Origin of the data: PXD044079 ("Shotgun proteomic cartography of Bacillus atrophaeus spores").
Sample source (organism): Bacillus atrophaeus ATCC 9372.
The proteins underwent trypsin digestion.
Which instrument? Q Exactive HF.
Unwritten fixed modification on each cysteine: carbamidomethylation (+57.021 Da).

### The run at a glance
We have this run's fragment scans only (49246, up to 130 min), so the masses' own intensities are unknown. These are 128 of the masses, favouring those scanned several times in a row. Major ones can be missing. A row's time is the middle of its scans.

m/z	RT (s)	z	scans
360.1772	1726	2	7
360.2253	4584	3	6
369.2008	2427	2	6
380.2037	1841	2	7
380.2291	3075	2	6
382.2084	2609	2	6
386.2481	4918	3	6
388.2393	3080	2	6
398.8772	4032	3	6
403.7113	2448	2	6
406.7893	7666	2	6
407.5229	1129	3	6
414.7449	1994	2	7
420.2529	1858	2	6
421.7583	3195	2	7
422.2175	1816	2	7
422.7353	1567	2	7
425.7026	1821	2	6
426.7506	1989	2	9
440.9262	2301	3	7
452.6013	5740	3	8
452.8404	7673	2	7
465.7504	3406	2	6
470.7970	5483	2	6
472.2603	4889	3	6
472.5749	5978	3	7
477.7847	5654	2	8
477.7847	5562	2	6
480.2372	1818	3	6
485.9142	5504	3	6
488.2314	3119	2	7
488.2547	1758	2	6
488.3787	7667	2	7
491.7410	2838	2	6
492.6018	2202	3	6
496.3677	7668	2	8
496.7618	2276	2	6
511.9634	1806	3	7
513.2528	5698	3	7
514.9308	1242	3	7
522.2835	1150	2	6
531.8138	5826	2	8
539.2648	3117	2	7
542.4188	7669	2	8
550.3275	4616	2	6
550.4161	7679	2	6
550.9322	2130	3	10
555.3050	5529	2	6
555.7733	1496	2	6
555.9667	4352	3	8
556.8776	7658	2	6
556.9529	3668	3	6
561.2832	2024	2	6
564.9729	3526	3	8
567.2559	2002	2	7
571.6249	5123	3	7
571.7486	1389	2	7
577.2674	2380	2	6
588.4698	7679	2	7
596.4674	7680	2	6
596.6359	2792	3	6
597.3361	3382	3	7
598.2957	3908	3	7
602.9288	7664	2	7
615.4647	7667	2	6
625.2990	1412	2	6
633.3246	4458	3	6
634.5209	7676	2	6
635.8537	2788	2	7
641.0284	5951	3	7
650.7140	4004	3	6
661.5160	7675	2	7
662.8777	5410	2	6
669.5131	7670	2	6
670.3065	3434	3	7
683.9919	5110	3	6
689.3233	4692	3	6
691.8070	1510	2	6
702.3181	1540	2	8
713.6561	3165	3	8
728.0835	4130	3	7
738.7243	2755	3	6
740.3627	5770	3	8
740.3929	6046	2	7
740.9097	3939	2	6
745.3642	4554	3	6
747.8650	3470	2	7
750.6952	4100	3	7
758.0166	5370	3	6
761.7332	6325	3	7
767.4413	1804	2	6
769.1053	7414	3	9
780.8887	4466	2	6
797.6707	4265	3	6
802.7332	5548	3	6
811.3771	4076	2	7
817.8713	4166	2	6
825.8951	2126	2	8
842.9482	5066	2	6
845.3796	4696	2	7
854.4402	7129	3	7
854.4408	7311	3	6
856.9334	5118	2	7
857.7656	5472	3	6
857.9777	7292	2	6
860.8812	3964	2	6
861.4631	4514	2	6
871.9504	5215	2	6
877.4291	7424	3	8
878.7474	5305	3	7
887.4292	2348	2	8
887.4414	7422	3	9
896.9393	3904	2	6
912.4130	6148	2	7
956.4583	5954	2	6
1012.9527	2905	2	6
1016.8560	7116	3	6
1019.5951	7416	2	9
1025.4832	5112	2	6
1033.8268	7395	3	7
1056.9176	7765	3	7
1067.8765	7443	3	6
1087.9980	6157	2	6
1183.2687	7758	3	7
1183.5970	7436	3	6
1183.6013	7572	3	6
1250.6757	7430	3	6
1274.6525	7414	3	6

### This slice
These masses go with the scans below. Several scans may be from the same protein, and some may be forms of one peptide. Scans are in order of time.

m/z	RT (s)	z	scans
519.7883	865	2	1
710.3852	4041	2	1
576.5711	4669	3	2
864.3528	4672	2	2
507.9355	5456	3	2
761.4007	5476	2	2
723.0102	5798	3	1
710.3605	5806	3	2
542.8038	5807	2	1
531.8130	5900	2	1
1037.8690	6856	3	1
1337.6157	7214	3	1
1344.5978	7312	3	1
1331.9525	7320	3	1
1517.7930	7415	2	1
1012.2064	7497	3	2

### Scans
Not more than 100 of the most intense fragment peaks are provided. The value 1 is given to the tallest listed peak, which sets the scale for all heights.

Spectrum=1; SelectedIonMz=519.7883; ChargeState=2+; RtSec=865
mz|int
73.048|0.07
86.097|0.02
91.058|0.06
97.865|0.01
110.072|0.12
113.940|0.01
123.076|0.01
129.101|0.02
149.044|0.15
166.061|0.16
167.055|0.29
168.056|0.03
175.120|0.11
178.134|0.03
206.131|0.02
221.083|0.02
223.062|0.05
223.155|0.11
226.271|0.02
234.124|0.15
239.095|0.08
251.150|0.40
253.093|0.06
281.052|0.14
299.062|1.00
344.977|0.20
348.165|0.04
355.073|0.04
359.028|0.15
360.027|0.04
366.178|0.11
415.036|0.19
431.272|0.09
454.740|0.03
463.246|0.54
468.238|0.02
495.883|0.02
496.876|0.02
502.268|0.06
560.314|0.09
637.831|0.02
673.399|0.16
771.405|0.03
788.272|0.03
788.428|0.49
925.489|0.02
Top candidate: LHDLEGAKR
ID confidence: 99%
Fragment ions:
y8++ 463.246
y7 788.428
b2 251.150
y6 673.399
Imm-H 110.072
b3 366.178
a2 223.155
y1 175.120
y4 431.272
y5 560.314
internal HD 253.093
b3-H2O 348.165
y7-NH3 771.405
y8 925.489
Imm-L/I 86.097

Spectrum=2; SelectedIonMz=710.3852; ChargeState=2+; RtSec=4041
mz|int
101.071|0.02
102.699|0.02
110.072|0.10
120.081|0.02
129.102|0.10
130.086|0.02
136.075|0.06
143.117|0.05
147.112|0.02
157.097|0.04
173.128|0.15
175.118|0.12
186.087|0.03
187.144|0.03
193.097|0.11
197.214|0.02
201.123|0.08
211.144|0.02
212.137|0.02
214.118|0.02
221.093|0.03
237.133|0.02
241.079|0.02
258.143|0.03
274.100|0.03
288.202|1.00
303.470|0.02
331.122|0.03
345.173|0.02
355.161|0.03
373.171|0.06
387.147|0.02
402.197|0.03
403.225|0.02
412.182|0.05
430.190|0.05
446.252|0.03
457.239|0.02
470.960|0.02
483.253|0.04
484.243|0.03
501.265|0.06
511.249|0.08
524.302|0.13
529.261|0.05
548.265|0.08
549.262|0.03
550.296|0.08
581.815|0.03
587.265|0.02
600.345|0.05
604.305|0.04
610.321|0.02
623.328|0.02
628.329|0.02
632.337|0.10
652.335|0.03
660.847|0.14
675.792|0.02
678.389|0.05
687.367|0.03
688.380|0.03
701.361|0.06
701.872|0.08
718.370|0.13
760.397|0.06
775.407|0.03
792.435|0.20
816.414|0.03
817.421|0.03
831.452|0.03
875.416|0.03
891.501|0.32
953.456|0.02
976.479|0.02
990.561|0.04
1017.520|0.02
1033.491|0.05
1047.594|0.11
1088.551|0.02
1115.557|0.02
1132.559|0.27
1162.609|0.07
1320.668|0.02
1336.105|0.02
Top candidate: VGTDGVVNKFDIR
ID confidence: 99%
Fragment ions:
y2 288.202
y7 891.501
b11 1132.559
y6 792.435
y12++ 660.847
y9++ 524.302
y1 175.118
y9 1047.594
a2 129.102
y11++ 632.337
y4 550.296
b6-H2O 511.249
p-NH3++ 701.872
y10 1162.609
a6 501.265
b4 373.171
b5-H2O 412.182
y5 678.389
b6 529.261
b5 430.190
b2 157.097
y8 990.561
a5 402.197
b4-H2O 355.161
y12-NH3++ 652.335
internal GTDG 331.122
y7++ 446.252
b3 258.143
y10++ 581.815
internal GTD 274.100
y6-NH3 775.407
b7 628.329
b7-H2O 610.321
b12++ 623.328
b10 1017.520
Imm-F 120.081
y12 1320.668
a4 345.173
internal VN 214.118
y3 403.225

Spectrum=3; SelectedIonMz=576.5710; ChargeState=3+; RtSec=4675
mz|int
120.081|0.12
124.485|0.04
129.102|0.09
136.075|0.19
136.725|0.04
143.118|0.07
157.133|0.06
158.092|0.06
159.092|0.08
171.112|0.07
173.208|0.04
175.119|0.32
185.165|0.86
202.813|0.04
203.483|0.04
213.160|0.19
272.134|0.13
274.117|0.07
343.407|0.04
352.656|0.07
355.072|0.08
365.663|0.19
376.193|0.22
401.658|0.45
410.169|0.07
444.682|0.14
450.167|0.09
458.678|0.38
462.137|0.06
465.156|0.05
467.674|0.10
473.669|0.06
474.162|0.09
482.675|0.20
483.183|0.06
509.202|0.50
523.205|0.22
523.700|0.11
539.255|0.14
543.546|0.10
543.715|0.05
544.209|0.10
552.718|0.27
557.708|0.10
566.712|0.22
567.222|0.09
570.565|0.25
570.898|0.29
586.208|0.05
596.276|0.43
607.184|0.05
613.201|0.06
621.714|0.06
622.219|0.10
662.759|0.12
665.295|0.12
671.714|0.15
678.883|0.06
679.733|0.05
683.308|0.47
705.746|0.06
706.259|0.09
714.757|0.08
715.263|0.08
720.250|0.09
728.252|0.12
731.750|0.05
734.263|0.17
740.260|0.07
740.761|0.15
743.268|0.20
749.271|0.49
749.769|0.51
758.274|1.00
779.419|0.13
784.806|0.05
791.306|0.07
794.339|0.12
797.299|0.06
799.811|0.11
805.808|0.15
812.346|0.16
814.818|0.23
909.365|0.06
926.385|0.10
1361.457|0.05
Top candidate: VISWYDNESGYSNR, carrying a calcium ion in place of two protons (+37.947 Da) at an undetermined site
ID confidence: 90%
Fragment ions:
y12++ 758.274
a2 185.165
y12-NH3++ 749.769
y12-H2O++ 749.271
y6 683.308
y5 596.276
y1 175.119
p-NH3+++ 570.898
p-H2O+++ 570.565
y13++ 814.818
y3 376.193
b2 213.160
Imm-Y 136.075
y7 812.346
y13-H2O++ 805.808
y4 539.255
y2-NH3 272.134
y6-H2O 665.295
y7-H2O 794.339
y8 926.385
y13+++ 543.546
y11++ isotope 715.263
Imm-W 159.092
y11++ 714.757
internal SW 274.117
y10-NH3++ 613.201
y10++ 621.714
y11-H2O++ 705.746
y8-NH3 909.365
y1-NH3 158.092

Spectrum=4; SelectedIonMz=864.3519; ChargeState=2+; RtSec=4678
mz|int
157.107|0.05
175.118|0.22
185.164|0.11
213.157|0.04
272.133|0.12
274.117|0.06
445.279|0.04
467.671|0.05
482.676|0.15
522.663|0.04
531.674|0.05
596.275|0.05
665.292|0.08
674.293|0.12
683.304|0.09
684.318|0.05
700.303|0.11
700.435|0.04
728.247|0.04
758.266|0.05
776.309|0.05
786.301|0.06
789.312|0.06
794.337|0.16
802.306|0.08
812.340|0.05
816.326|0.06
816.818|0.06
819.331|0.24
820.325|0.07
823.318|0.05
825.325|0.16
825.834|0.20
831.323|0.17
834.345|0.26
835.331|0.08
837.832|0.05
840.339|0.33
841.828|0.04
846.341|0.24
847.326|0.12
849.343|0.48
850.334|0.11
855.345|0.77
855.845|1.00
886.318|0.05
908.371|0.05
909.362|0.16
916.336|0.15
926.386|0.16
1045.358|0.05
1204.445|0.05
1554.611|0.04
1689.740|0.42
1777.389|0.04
Top candidate: VISWYDNESGYSNR with a calcium ion in place of two protons (+37.947 Da); the site is not settled
ID confidence: 40%
Not ruled out: another sequence or form - 60%
Fragment ions:
p-NH3++ 855.845
p-H2O++ 855.345
y1 175.118
y7-H2O 794.337
y8 926.386
y8-NH3 909.362
b7 916.336
y2-NH3 272.133
a2 185.164
y6 683.304
y6-H2O 665.292
b6 802.306
internal SW 274.117
y5 596.275
y7 812.340
y1-H2O 157.107
y8-H2O 908.371
y9-NH3++ 531.674
y12++ 758.266
b2 213.157

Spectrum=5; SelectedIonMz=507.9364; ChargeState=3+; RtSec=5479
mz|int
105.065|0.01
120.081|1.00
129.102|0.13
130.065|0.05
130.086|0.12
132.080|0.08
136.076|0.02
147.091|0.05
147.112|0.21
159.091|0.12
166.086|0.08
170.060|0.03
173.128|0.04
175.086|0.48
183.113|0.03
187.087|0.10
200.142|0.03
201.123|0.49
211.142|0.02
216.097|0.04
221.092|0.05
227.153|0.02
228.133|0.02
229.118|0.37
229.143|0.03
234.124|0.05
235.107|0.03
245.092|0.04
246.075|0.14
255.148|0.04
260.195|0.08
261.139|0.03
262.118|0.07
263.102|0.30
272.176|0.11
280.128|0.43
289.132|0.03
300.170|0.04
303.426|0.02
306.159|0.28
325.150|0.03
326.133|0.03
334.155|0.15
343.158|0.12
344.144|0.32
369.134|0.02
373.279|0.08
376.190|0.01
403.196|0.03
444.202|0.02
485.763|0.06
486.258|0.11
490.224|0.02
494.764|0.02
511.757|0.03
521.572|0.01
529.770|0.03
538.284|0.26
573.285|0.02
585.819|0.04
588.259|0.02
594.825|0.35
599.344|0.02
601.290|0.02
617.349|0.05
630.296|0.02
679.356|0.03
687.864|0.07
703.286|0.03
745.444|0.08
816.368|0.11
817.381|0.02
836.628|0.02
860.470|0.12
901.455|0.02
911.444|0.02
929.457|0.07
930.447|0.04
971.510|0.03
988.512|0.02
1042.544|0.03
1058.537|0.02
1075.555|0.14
Top candidate: FWLSQDKEDLLK
ID confidence: 99%
Fragment ions:
Imm-F 120.081
internal LS 201.123
internal DL 229.118
y10++ 594.825
a2 306.159
y9++ 538.284
y1 147.112
b2 334.155
y9 1075.555
y1-H2O 129.102
y7 860.470
y1-NH3 130.086
Imm-W 159.091
y8-NH3++ 486.258
y3 373.279
y6 745.444
y2 260.195
y11++ 687.864
y8-H2O++ 485.763
y5 617.349
y10-H2O++ 585.819
internal SQ 216.097
internal LS-CO 173.128
y5-H2O++ 300.170
internal LS-H2O 183.113
y8-NH3 971.510
y9-NH3++ 529.770
y8++ 494.764
y5-H2O 599.344
y9-NH3 1058.537

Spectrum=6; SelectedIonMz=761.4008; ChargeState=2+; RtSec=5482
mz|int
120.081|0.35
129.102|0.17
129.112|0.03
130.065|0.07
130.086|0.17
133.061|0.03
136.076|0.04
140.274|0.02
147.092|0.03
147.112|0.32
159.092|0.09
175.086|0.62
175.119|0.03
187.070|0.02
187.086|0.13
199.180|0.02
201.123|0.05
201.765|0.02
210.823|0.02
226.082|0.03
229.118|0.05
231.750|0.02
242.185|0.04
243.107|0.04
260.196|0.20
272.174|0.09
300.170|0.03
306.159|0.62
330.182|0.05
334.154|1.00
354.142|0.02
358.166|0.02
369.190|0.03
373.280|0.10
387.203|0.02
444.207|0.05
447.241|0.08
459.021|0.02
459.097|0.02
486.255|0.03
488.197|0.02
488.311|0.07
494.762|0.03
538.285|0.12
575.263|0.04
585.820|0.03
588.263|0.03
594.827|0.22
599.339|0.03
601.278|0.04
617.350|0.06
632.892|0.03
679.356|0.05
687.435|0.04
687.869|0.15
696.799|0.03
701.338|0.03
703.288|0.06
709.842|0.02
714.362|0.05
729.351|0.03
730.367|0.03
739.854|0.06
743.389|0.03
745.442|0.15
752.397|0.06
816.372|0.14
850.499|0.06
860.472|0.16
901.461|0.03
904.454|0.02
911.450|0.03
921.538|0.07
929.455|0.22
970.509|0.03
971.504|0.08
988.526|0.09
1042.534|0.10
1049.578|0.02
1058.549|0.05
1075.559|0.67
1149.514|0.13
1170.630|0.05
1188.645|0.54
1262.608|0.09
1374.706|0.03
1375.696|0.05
Same neutral mass as scan 5, in a different charge state and at about the same time. Recurring here: scan 5's y3, y5, y6, y7, y9, y9++, y10++ and y11++.
Top candidate: FWLSQDKEDLLK
ID confidence: 99%
Fragment ions:
b2 334.154
y9 1075.559
a2 306.159
y10 1188.645
Imm-F 120.081
y1 147.112
y10++ 594.827
y2 260.196
y1-H2O 129.102
y1-NH3 130.086
y7 860.472
y6 745.442
y11++ 687.869
b9 1149.514
y9++ 538.285
y3 373.280
b10 1262.608
internal WL-CO 272.174
y8 988.526
Imm-W 159.092
b3 447.241
y8-NH3 971.504
y4 488.311
y5 617.350
p-H2O++ 752.397
internal DL 229.118
b11 1375.696
y10-H2O 1170.630
internal LS 201.123
internal LSQD 444.207
b9++ 575.263
y2-H2O 242.185
y5-H2O 599.339
y8-H2O 970.509
y8-NH3++ 486.255
internal WLS-H2O 369.190
y10-H2O++ 585.820
internal WL 300.170
internal DKED 488.197
internal WLS 387.203

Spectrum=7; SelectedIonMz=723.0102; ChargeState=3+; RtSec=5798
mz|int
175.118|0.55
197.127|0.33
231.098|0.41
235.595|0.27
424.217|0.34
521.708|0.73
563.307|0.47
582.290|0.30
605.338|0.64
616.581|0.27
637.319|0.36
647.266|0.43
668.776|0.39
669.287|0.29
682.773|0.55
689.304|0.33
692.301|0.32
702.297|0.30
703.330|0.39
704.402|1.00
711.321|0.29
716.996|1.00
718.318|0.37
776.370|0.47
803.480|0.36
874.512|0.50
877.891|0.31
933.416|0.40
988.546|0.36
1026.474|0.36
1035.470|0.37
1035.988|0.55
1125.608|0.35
Top candidate: PSVESFELDHNAVVAPYVR with a calcium ion in place of two protons (+37.947 Da); the site is not settled
ID confidence: 40%
Not ruled out: another sequence or form - 60%
Fragment ions:
y6 704.402
p-H2O+++ 716.996
y5 605.338
b12++ 682.773
y1 175.118
y8 874.512
y10++ 563.307
b11++ 647.266
y16-H2O++ 933.416
y18++ 1035.470
y9 988.546
y7 803.480
y18-H2O++ 1026.474
y10 1125.608

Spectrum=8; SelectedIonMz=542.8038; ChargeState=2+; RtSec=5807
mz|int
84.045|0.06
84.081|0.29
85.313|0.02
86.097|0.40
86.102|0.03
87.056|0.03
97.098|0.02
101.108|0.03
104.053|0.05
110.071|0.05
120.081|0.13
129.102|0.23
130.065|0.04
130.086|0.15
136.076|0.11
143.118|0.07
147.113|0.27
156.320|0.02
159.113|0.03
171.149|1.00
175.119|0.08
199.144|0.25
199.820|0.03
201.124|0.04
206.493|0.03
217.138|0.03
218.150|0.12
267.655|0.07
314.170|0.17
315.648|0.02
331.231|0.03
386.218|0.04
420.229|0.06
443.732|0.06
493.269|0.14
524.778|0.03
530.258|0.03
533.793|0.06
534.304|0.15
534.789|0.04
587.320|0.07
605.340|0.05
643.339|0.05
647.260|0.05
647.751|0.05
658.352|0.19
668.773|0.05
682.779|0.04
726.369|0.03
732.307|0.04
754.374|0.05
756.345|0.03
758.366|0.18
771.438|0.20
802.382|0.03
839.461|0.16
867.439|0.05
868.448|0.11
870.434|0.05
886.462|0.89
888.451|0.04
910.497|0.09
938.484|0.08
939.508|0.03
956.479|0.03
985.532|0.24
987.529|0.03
Top candidate: unidentified

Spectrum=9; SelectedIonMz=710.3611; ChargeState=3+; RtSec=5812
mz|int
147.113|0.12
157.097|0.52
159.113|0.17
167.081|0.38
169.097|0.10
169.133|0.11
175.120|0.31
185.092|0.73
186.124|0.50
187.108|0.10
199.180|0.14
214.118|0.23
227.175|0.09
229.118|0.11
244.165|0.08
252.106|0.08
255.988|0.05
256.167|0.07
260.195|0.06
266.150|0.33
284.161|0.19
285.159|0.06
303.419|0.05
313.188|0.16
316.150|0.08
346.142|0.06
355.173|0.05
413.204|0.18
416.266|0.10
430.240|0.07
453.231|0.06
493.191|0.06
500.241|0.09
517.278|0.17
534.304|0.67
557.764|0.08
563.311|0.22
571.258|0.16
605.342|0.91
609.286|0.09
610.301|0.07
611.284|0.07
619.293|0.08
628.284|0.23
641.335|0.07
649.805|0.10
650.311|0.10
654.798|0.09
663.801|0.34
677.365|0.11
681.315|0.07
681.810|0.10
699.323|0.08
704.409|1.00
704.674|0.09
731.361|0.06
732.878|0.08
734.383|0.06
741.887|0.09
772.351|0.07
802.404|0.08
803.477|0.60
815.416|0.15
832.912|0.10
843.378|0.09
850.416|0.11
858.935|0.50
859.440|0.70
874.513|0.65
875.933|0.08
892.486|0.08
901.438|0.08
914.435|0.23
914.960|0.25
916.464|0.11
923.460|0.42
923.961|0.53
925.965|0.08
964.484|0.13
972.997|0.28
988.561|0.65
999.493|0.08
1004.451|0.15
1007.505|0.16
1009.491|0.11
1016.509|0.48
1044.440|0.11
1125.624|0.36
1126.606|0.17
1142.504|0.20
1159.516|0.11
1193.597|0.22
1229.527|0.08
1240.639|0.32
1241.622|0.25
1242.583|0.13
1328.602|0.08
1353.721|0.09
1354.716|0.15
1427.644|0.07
Top candidate: PSVESFELDHNAVVAPYVR
ID confidence: 99%
Fragment ions:
y6 704.409
y5 605.342
b2 185.092
y15++ isotope 859.440
y4 534.304
y8 874.513
y9 988.561
y7 803.477
y16++ isotope 923.961
a2 157.097
y15++ 858.935
y18++ 1016.509
y16++ 923.460
b2-H2O 167.081
y10 1125.624
b12++ 663.801
b3-H2O 266.150
y11 1240.639
y1 175.120
y17++ 972.997
y16-NH3++ 914.960
b11++ 628.284
y10++ 563.311
b3 284.161
b4 413.204
internal SV-CO 159.113
y4-NH3 517.278
b10++ 571.258
y18-H2O++ 1007.505
b9 1004.451
y14++ 815.416
y17-NH3++ 964.484
y12++ 677.365
internal VE 229.118
y15-NH3++ 850.416
internal SV 187.108
internal AP 169.097
y13++ 741.887
p-NH3+++ 704.674
b5 500.241
b12-H2O++ 654.798
y12 1353.721
internal HN 252.106
internal SVE 316.150
y13-H2O++ 732.878
a3 256.167
internal ESFE 493.191

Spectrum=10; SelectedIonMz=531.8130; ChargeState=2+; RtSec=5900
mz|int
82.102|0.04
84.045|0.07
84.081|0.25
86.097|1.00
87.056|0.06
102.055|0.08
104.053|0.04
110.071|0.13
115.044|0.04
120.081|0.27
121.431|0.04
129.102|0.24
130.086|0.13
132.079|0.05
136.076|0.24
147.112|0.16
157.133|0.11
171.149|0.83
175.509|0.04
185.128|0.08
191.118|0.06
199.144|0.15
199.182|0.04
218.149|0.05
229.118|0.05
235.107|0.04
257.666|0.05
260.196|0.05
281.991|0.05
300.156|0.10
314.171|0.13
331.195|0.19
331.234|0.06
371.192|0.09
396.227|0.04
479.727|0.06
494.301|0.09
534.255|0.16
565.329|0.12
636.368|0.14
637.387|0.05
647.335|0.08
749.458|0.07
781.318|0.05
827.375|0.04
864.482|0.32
Top candidate: VVDLAAYIAK
ID confidence: 99%
Fragment ions:
Imm-L/I 86.097
a2 171.149
y8 864.482
Imm-K-NH3 84.081
Imm-Y 136.076
y1-H2O 129.102
y1 147.112
b2 199.144
y6 636.368
y1-NH3 130.086
b3 314.171
y5 565.329
internal LA-CO 157.133
internal DLA 300.156
internal DLAA 371.192
y4 494.301
internal LA 185.128
y7 749.458
y3 331.234
internal DL 229.118
y2 218.149
internal AY 235.107

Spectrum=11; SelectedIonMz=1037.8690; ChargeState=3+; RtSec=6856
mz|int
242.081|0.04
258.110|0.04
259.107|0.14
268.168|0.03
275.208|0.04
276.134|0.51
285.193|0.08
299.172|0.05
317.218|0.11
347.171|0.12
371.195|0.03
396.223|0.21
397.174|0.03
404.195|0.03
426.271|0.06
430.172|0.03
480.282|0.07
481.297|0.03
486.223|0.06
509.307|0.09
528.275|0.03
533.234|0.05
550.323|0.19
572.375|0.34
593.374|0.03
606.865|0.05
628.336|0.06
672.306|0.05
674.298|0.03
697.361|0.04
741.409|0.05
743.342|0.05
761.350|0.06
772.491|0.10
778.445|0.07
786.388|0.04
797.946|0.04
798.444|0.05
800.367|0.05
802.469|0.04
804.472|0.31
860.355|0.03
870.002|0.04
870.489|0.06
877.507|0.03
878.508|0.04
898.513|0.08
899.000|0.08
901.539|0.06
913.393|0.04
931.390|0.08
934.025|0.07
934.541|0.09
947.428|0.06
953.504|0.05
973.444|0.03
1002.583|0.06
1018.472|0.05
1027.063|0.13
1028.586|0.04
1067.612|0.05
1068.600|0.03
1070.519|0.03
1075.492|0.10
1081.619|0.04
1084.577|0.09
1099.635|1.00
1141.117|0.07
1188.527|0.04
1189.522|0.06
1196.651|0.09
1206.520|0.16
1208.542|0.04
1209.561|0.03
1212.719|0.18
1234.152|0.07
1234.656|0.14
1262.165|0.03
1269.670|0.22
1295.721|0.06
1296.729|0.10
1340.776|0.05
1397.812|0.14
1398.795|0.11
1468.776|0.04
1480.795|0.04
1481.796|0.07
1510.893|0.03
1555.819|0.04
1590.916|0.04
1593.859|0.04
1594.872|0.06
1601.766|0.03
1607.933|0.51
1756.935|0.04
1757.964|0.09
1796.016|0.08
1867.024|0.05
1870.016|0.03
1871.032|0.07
Top candidate: none found

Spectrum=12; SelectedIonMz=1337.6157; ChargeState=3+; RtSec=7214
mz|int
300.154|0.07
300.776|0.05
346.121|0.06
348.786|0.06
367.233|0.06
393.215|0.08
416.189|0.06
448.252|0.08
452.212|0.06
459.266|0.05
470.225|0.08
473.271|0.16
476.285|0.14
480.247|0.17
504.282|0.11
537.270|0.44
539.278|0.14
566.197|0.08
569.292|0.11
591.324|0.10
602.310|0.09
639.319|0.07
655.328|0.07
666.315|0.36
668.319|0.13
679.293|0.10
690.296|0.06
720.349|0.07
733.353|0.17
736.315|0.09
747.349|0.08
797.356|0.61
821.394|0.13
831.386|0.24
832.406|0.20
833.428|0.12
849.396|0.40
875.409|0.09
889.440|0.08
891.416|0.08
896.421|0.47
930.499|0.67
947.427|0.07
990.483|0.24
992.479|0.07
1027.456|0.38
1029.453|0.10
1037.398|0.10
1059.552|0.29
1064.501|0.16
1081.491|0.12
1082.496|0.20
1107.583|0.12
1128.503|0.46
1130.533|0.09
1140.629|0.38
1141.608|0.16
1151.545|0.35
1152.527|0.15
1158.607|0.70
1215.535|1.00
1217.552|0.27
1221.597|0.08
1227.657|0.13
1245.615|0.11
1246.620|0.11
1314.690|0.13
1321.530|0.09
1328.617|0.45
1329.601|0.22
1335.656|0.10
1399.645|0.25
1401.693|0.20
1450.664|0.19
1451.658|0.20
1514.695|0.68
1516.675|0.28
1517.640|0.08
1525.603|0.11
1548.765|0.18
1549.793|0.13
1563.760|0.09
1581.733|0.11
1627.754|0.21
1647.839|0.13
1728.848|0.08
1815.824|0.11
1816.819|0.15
Top candidate: GILGYSEEPLVSGDYN[Deamidated]GNQNSSTIDALSTMVMEGSM[Oxidation]VK
ID confidence: 40%
Not ruled out: GILGYSEEPLVSGDYNGNQNSSTIDALSTMVMEGSM[Oxidation]VK with an M+1 precursor - 30%; GILGYSEEPLVSGDYNGN[Deamidated]QNSSTIDALSTMVMEGSM[Oxidation]VK - 10%; GILGYSEEPLVSGDYNGNQN[Deamidated]SSTIDALSTMVMEGSM[Oxidation]VK - 10%; another sequence or form - 10%
The 1 Da shift has two readings: isotope or deamidation.
Fragment ions for the leading candidate:
y11 1215.535
b11 1158.607
y14 1514.695
y7 797.356
y8 896.421
y10 1128.503
y12 1328.617
y5 537.270
b8 849.396
y9 1027.456
y6 666.315
y11-CH4SO 1151.545
b10 1059.552
y13 1399.645
b8-H2O 831.386
y15 1627.754
y4 480.247
y7-CH4SO 733.353
y5-CH4SO 473.271
y20-NH3++ 1064.501
y17 isotope 1816.819
a5 476.285
b12 isotope 1246.620
internal PLVSGD 569.292
y17 1815.824
y30++ 1581.733
b12 1245.615
b5 504.282
b6 591.324
y13-CH4SO 1335.656
y6-CH4SO 602.310
y16 1728.848
y3 393.215
b7 720.349
internal IDA 300.154
internal SEE 346.121

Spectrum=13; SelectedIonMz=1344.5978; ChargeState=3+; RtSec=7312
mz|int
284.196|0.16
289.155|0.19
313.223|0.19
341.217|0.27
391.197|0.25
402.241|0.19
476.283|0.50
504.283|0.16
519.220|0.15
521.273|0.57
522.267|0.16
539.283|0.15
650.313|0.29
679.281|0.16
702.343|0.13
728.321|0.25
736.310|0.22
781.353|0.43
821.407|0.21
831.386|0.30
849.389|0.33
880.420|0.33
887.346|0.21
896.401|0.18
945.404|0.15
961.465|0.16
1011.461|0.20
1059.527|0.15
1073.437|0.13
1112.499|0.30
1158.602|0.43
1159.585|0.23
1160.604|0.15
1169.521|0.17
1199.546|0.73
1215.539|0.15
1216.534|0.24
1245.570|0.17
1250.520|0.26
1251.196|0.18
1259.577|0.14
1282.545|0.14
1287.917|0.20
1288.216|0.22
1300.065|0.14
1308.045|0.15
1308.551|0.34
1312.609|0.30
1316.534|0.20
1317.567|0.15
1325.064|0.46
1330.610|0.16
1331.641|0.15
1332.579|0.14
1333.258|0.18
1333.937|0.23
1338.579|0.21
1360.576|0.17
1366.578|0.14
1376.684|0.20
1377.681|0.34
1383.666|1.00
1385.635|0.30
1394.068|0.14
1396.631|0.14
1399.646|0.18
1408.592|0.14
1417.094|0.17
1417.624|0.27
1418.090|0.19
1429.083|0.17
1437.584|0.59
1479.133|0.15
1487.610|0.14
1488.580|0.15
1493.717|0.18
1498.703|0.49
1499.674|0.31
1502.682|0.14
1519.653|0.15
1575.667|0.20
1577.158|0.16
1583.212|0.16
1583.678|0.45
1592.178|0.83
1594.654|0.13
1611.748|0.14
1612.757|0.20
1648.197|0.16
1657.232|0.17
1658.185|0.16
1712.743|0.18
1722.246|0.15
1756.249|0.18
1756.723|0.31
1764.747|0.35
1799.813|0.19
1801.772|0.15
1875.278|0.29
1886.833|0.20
Top candidate: unidentified

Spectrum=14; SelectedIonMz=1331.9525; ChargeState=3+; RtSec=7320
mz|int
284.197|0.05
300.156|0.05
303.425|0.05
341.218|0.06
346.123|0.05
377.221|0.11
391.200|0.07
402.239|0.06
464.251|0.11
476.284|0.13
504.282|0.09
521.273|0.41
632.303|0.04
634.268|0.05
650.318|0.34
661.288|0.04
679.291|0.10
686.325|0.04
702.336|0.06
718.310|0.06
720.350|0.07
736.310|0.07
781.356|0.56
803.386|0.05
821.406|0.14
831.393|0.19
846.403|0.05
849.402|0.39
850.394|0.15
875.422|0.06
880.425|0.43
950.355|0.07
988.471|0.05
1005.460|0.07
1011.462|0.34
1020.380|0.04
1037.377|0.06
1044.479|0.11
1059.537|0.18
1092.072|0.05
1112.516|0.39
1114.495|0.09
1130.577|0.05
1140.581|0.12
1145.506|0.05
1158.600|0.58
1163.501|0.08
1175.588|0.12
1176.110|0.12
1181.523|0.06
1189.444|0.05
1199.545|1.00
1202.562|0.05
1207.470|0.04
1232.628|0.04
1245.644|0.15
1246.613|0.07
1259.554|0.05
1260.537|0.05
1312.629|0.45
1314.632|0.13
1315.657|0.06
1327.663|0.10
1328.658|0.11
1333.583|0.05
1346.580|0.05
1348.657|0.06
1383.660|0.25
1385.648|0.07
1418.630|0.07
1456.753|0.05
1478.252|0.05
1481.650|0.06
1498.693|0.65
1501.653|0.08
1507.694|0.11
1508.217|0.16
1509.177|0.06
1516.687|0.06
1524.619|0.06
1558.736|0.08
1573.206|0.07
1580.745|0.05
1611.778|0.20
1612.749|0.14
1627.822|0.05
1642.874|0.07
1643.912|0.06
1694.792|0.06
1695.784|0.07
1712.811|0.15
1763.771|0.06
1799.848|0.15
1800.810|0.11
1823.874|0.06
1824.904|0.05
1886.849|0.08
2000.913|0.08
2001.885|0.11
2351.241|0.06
Top candidate: GILGYSEEPLVSGDYNGNQNSSTIDALSTMVMEGSMVK
ID confidence: 99%
Fragment ions:
y11 1199.545
y14 1498.693
b11 1158.600
y7 781.356
y12 1312.629
y8 880.425
y5 521.273
y10 1112.516
b8 849.402
y9 1011.462
y6 650.318
y13 1383.660
y15 1611.778
b8-H2O 831.393
b10 1059.537
y17 1799.848
b12 1245.644
y16 1712.811
a8 821.406
a5 476.284
b11-H2O 1140.581
y4 464.251
y3 377.221
b5 504.282
y19 2000.913
b7 720.350
y30++ 1573.206
y16-NH3 1695.784
y27++ 1418.630
b16 1694.792
y14-NH3 1481.650
b7-H2O 702.336
b4 341.218
y11-H2O 1181.523
y25++ 1346.580
b3 284.197
b15 1580.745
internal IDA 300.156
internal SEE 346.123
y6-H2O 632.303

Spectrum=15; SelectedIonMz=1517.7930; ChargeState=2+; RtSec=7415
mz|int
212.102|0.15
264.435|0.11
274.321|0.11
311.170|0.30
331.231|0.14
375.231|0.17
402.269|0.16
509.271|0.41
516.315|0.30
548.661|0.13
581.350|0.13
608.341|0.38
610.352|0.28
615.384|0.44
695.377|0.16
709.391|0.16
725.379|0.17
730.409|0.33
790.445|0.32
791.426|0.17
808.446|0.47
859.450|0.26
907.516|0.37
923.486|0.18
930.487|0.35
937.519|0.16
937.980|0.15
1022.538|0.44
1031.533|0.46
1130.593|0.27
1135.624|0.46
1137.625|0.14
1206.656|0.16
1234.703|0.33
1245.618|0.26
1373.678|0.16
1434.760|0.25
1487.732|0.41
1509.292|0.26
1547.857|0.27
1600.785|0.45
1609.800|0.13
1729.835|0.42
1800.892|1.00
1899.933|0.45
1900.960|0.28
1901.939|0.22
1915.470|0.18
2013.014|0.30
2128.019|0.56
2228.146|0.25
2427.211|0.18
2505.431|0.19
Top candidate: VPTPNVSLVDLVAELNQDVTAEDVNAALK
ID confidence: 90%
Fragment ions:
y17 1800.892
b8 808.446
y10 1031.533
b11 1135.624
y15 1600.785
y18 1899.933
b10 1022.538
y6 615.384
y16 1729.835
y14 1487.732
b5 509.271
b6 608.341
b9 907.516
y9 930.487
y7 730.409
b12 1234.703
b8-H2O 790.445
y5 516.315
internal PNV 311.170
y19 2013.014
internal PNVSLV 610.352
b15 1547.857
y11 1130.593
y8 859.450
y12 1245.618
p-NH3++ 1509.292
b14 1434.760
y23 2427.211
b8-NH3 791.426
y13 1373.678
b7 695.377
y4 402.269
internal PN 212.102
y3 331.231

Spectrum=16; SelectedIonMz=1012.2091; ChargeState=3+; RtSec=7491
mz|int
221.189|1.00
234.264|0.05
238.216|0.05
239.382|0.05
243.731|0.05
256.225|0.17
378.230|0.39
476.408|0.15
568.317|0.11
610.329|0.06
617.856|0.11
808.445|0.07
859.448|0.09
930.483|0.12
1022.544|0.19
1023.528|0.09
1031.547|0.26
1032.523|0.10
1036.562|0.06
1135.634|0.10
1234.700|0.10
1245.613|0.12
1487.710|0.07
Same neutral mass as scan 15, in a different charge state. Recurring here: that scan's b10, b11, b12, y8, y9, y10, y12 and y14.
Top candidate: VPTPNVSLVDLVAELNQDVTAEDVNAALK
ID confidence: 90%
Fragment ions:
y10 1031.547
b10 1022.544
y12 1245.613
y9 930.483
b11 1135.634
b12 1234.700
y8 859.448
y14 1487.710
b8 808.445

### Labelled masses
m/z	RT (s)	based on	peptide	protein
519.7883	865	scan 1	LHDLEGAKR	luxS
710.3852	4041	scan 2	VGTDGVVNKFDIR	luxS
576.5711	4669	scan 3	VISWYDNESGYSNR + a calcium ion in place of two protons (+37.947 Da) (site open)	Glyceraldehyde-3-phosphate dehydrogenase (A0ABM5M1G9)
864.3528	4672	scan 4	VISWYDNESGYSNR and a calcium ion in place of two protons (+37.947 Da), position not fixed by the fragments (only a guess)	Glyceraldehyde-3-phosphate dehydrogenase (A0ABM5M1G9), if the peptide is right
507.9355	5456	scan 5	FWLSQDKEDLLK	luxS
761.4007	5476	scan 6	FWLSQDKEDLLK	luxS
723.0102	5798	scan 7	PSVESFELDHNAVVAPYVR plus a calcium ion in place of two protons (+37.947 Da), site not determined (only a guess)	luxS, if the peptide is right
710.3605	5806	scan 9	PSVESFELDHNAVVAPYVR	luxS
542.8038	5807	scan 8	unassigned	-
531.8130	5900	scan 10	VVDLAAYIAK	Glyceraldehyde-3-phosphate dehydrogenase (A0ABM5M1G9)
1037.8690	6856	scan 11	unassigned	-
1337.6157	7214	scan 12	GILGYSEEPLVSGDYN[Deamidated]GNQNSSTIDALSTMVMEGSM[Oxidation]VK (uncertain)	Glyceraldehyde-3-phosphate dehydrogenase (A0ABM5M1G9)
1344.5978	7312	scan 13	unassigned	-
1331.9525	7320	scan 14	GILGYSEEPLVSGDYNGNQNSSTIDALSTMVMEGSMVK	Glyceraldehyde-3-phosphate dehydrogenase (A0ABM5M1G9)
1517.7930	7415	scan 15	VPTPNVSLVDLVAELNQDVTAEDVNAALK	Glyceraldehyde-3-phosphate dehydrogenase (A0ABM5M1G9)
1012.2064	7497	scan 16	VPTPNVSLVDLVAELNQDVTAEDVNAALK	Glyceraldehyde-3-phosphate dehydrogenase (A0ABM5M1G9)

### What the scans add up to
- Scans 1, 2, 5, 6 and 9: 4 peptides of S-ribosylhomocysteine lyase (luxS, A0ABM5M0I2). These scans cover residues 2-20, 27-39, 131-139 and 143-154 of its 157 residues. Scan 7 may belong here too.
- Scans 3, 10, 12, 14, 15 and 16: 4 peptides of Glyceraldehyde-3-phosphate dehydrogenase (BATR1942_14955, A0ABM5M1G9). These scans cover residues 234-262 and 271-332 of its 335 residues. Scan 4 may belong here too.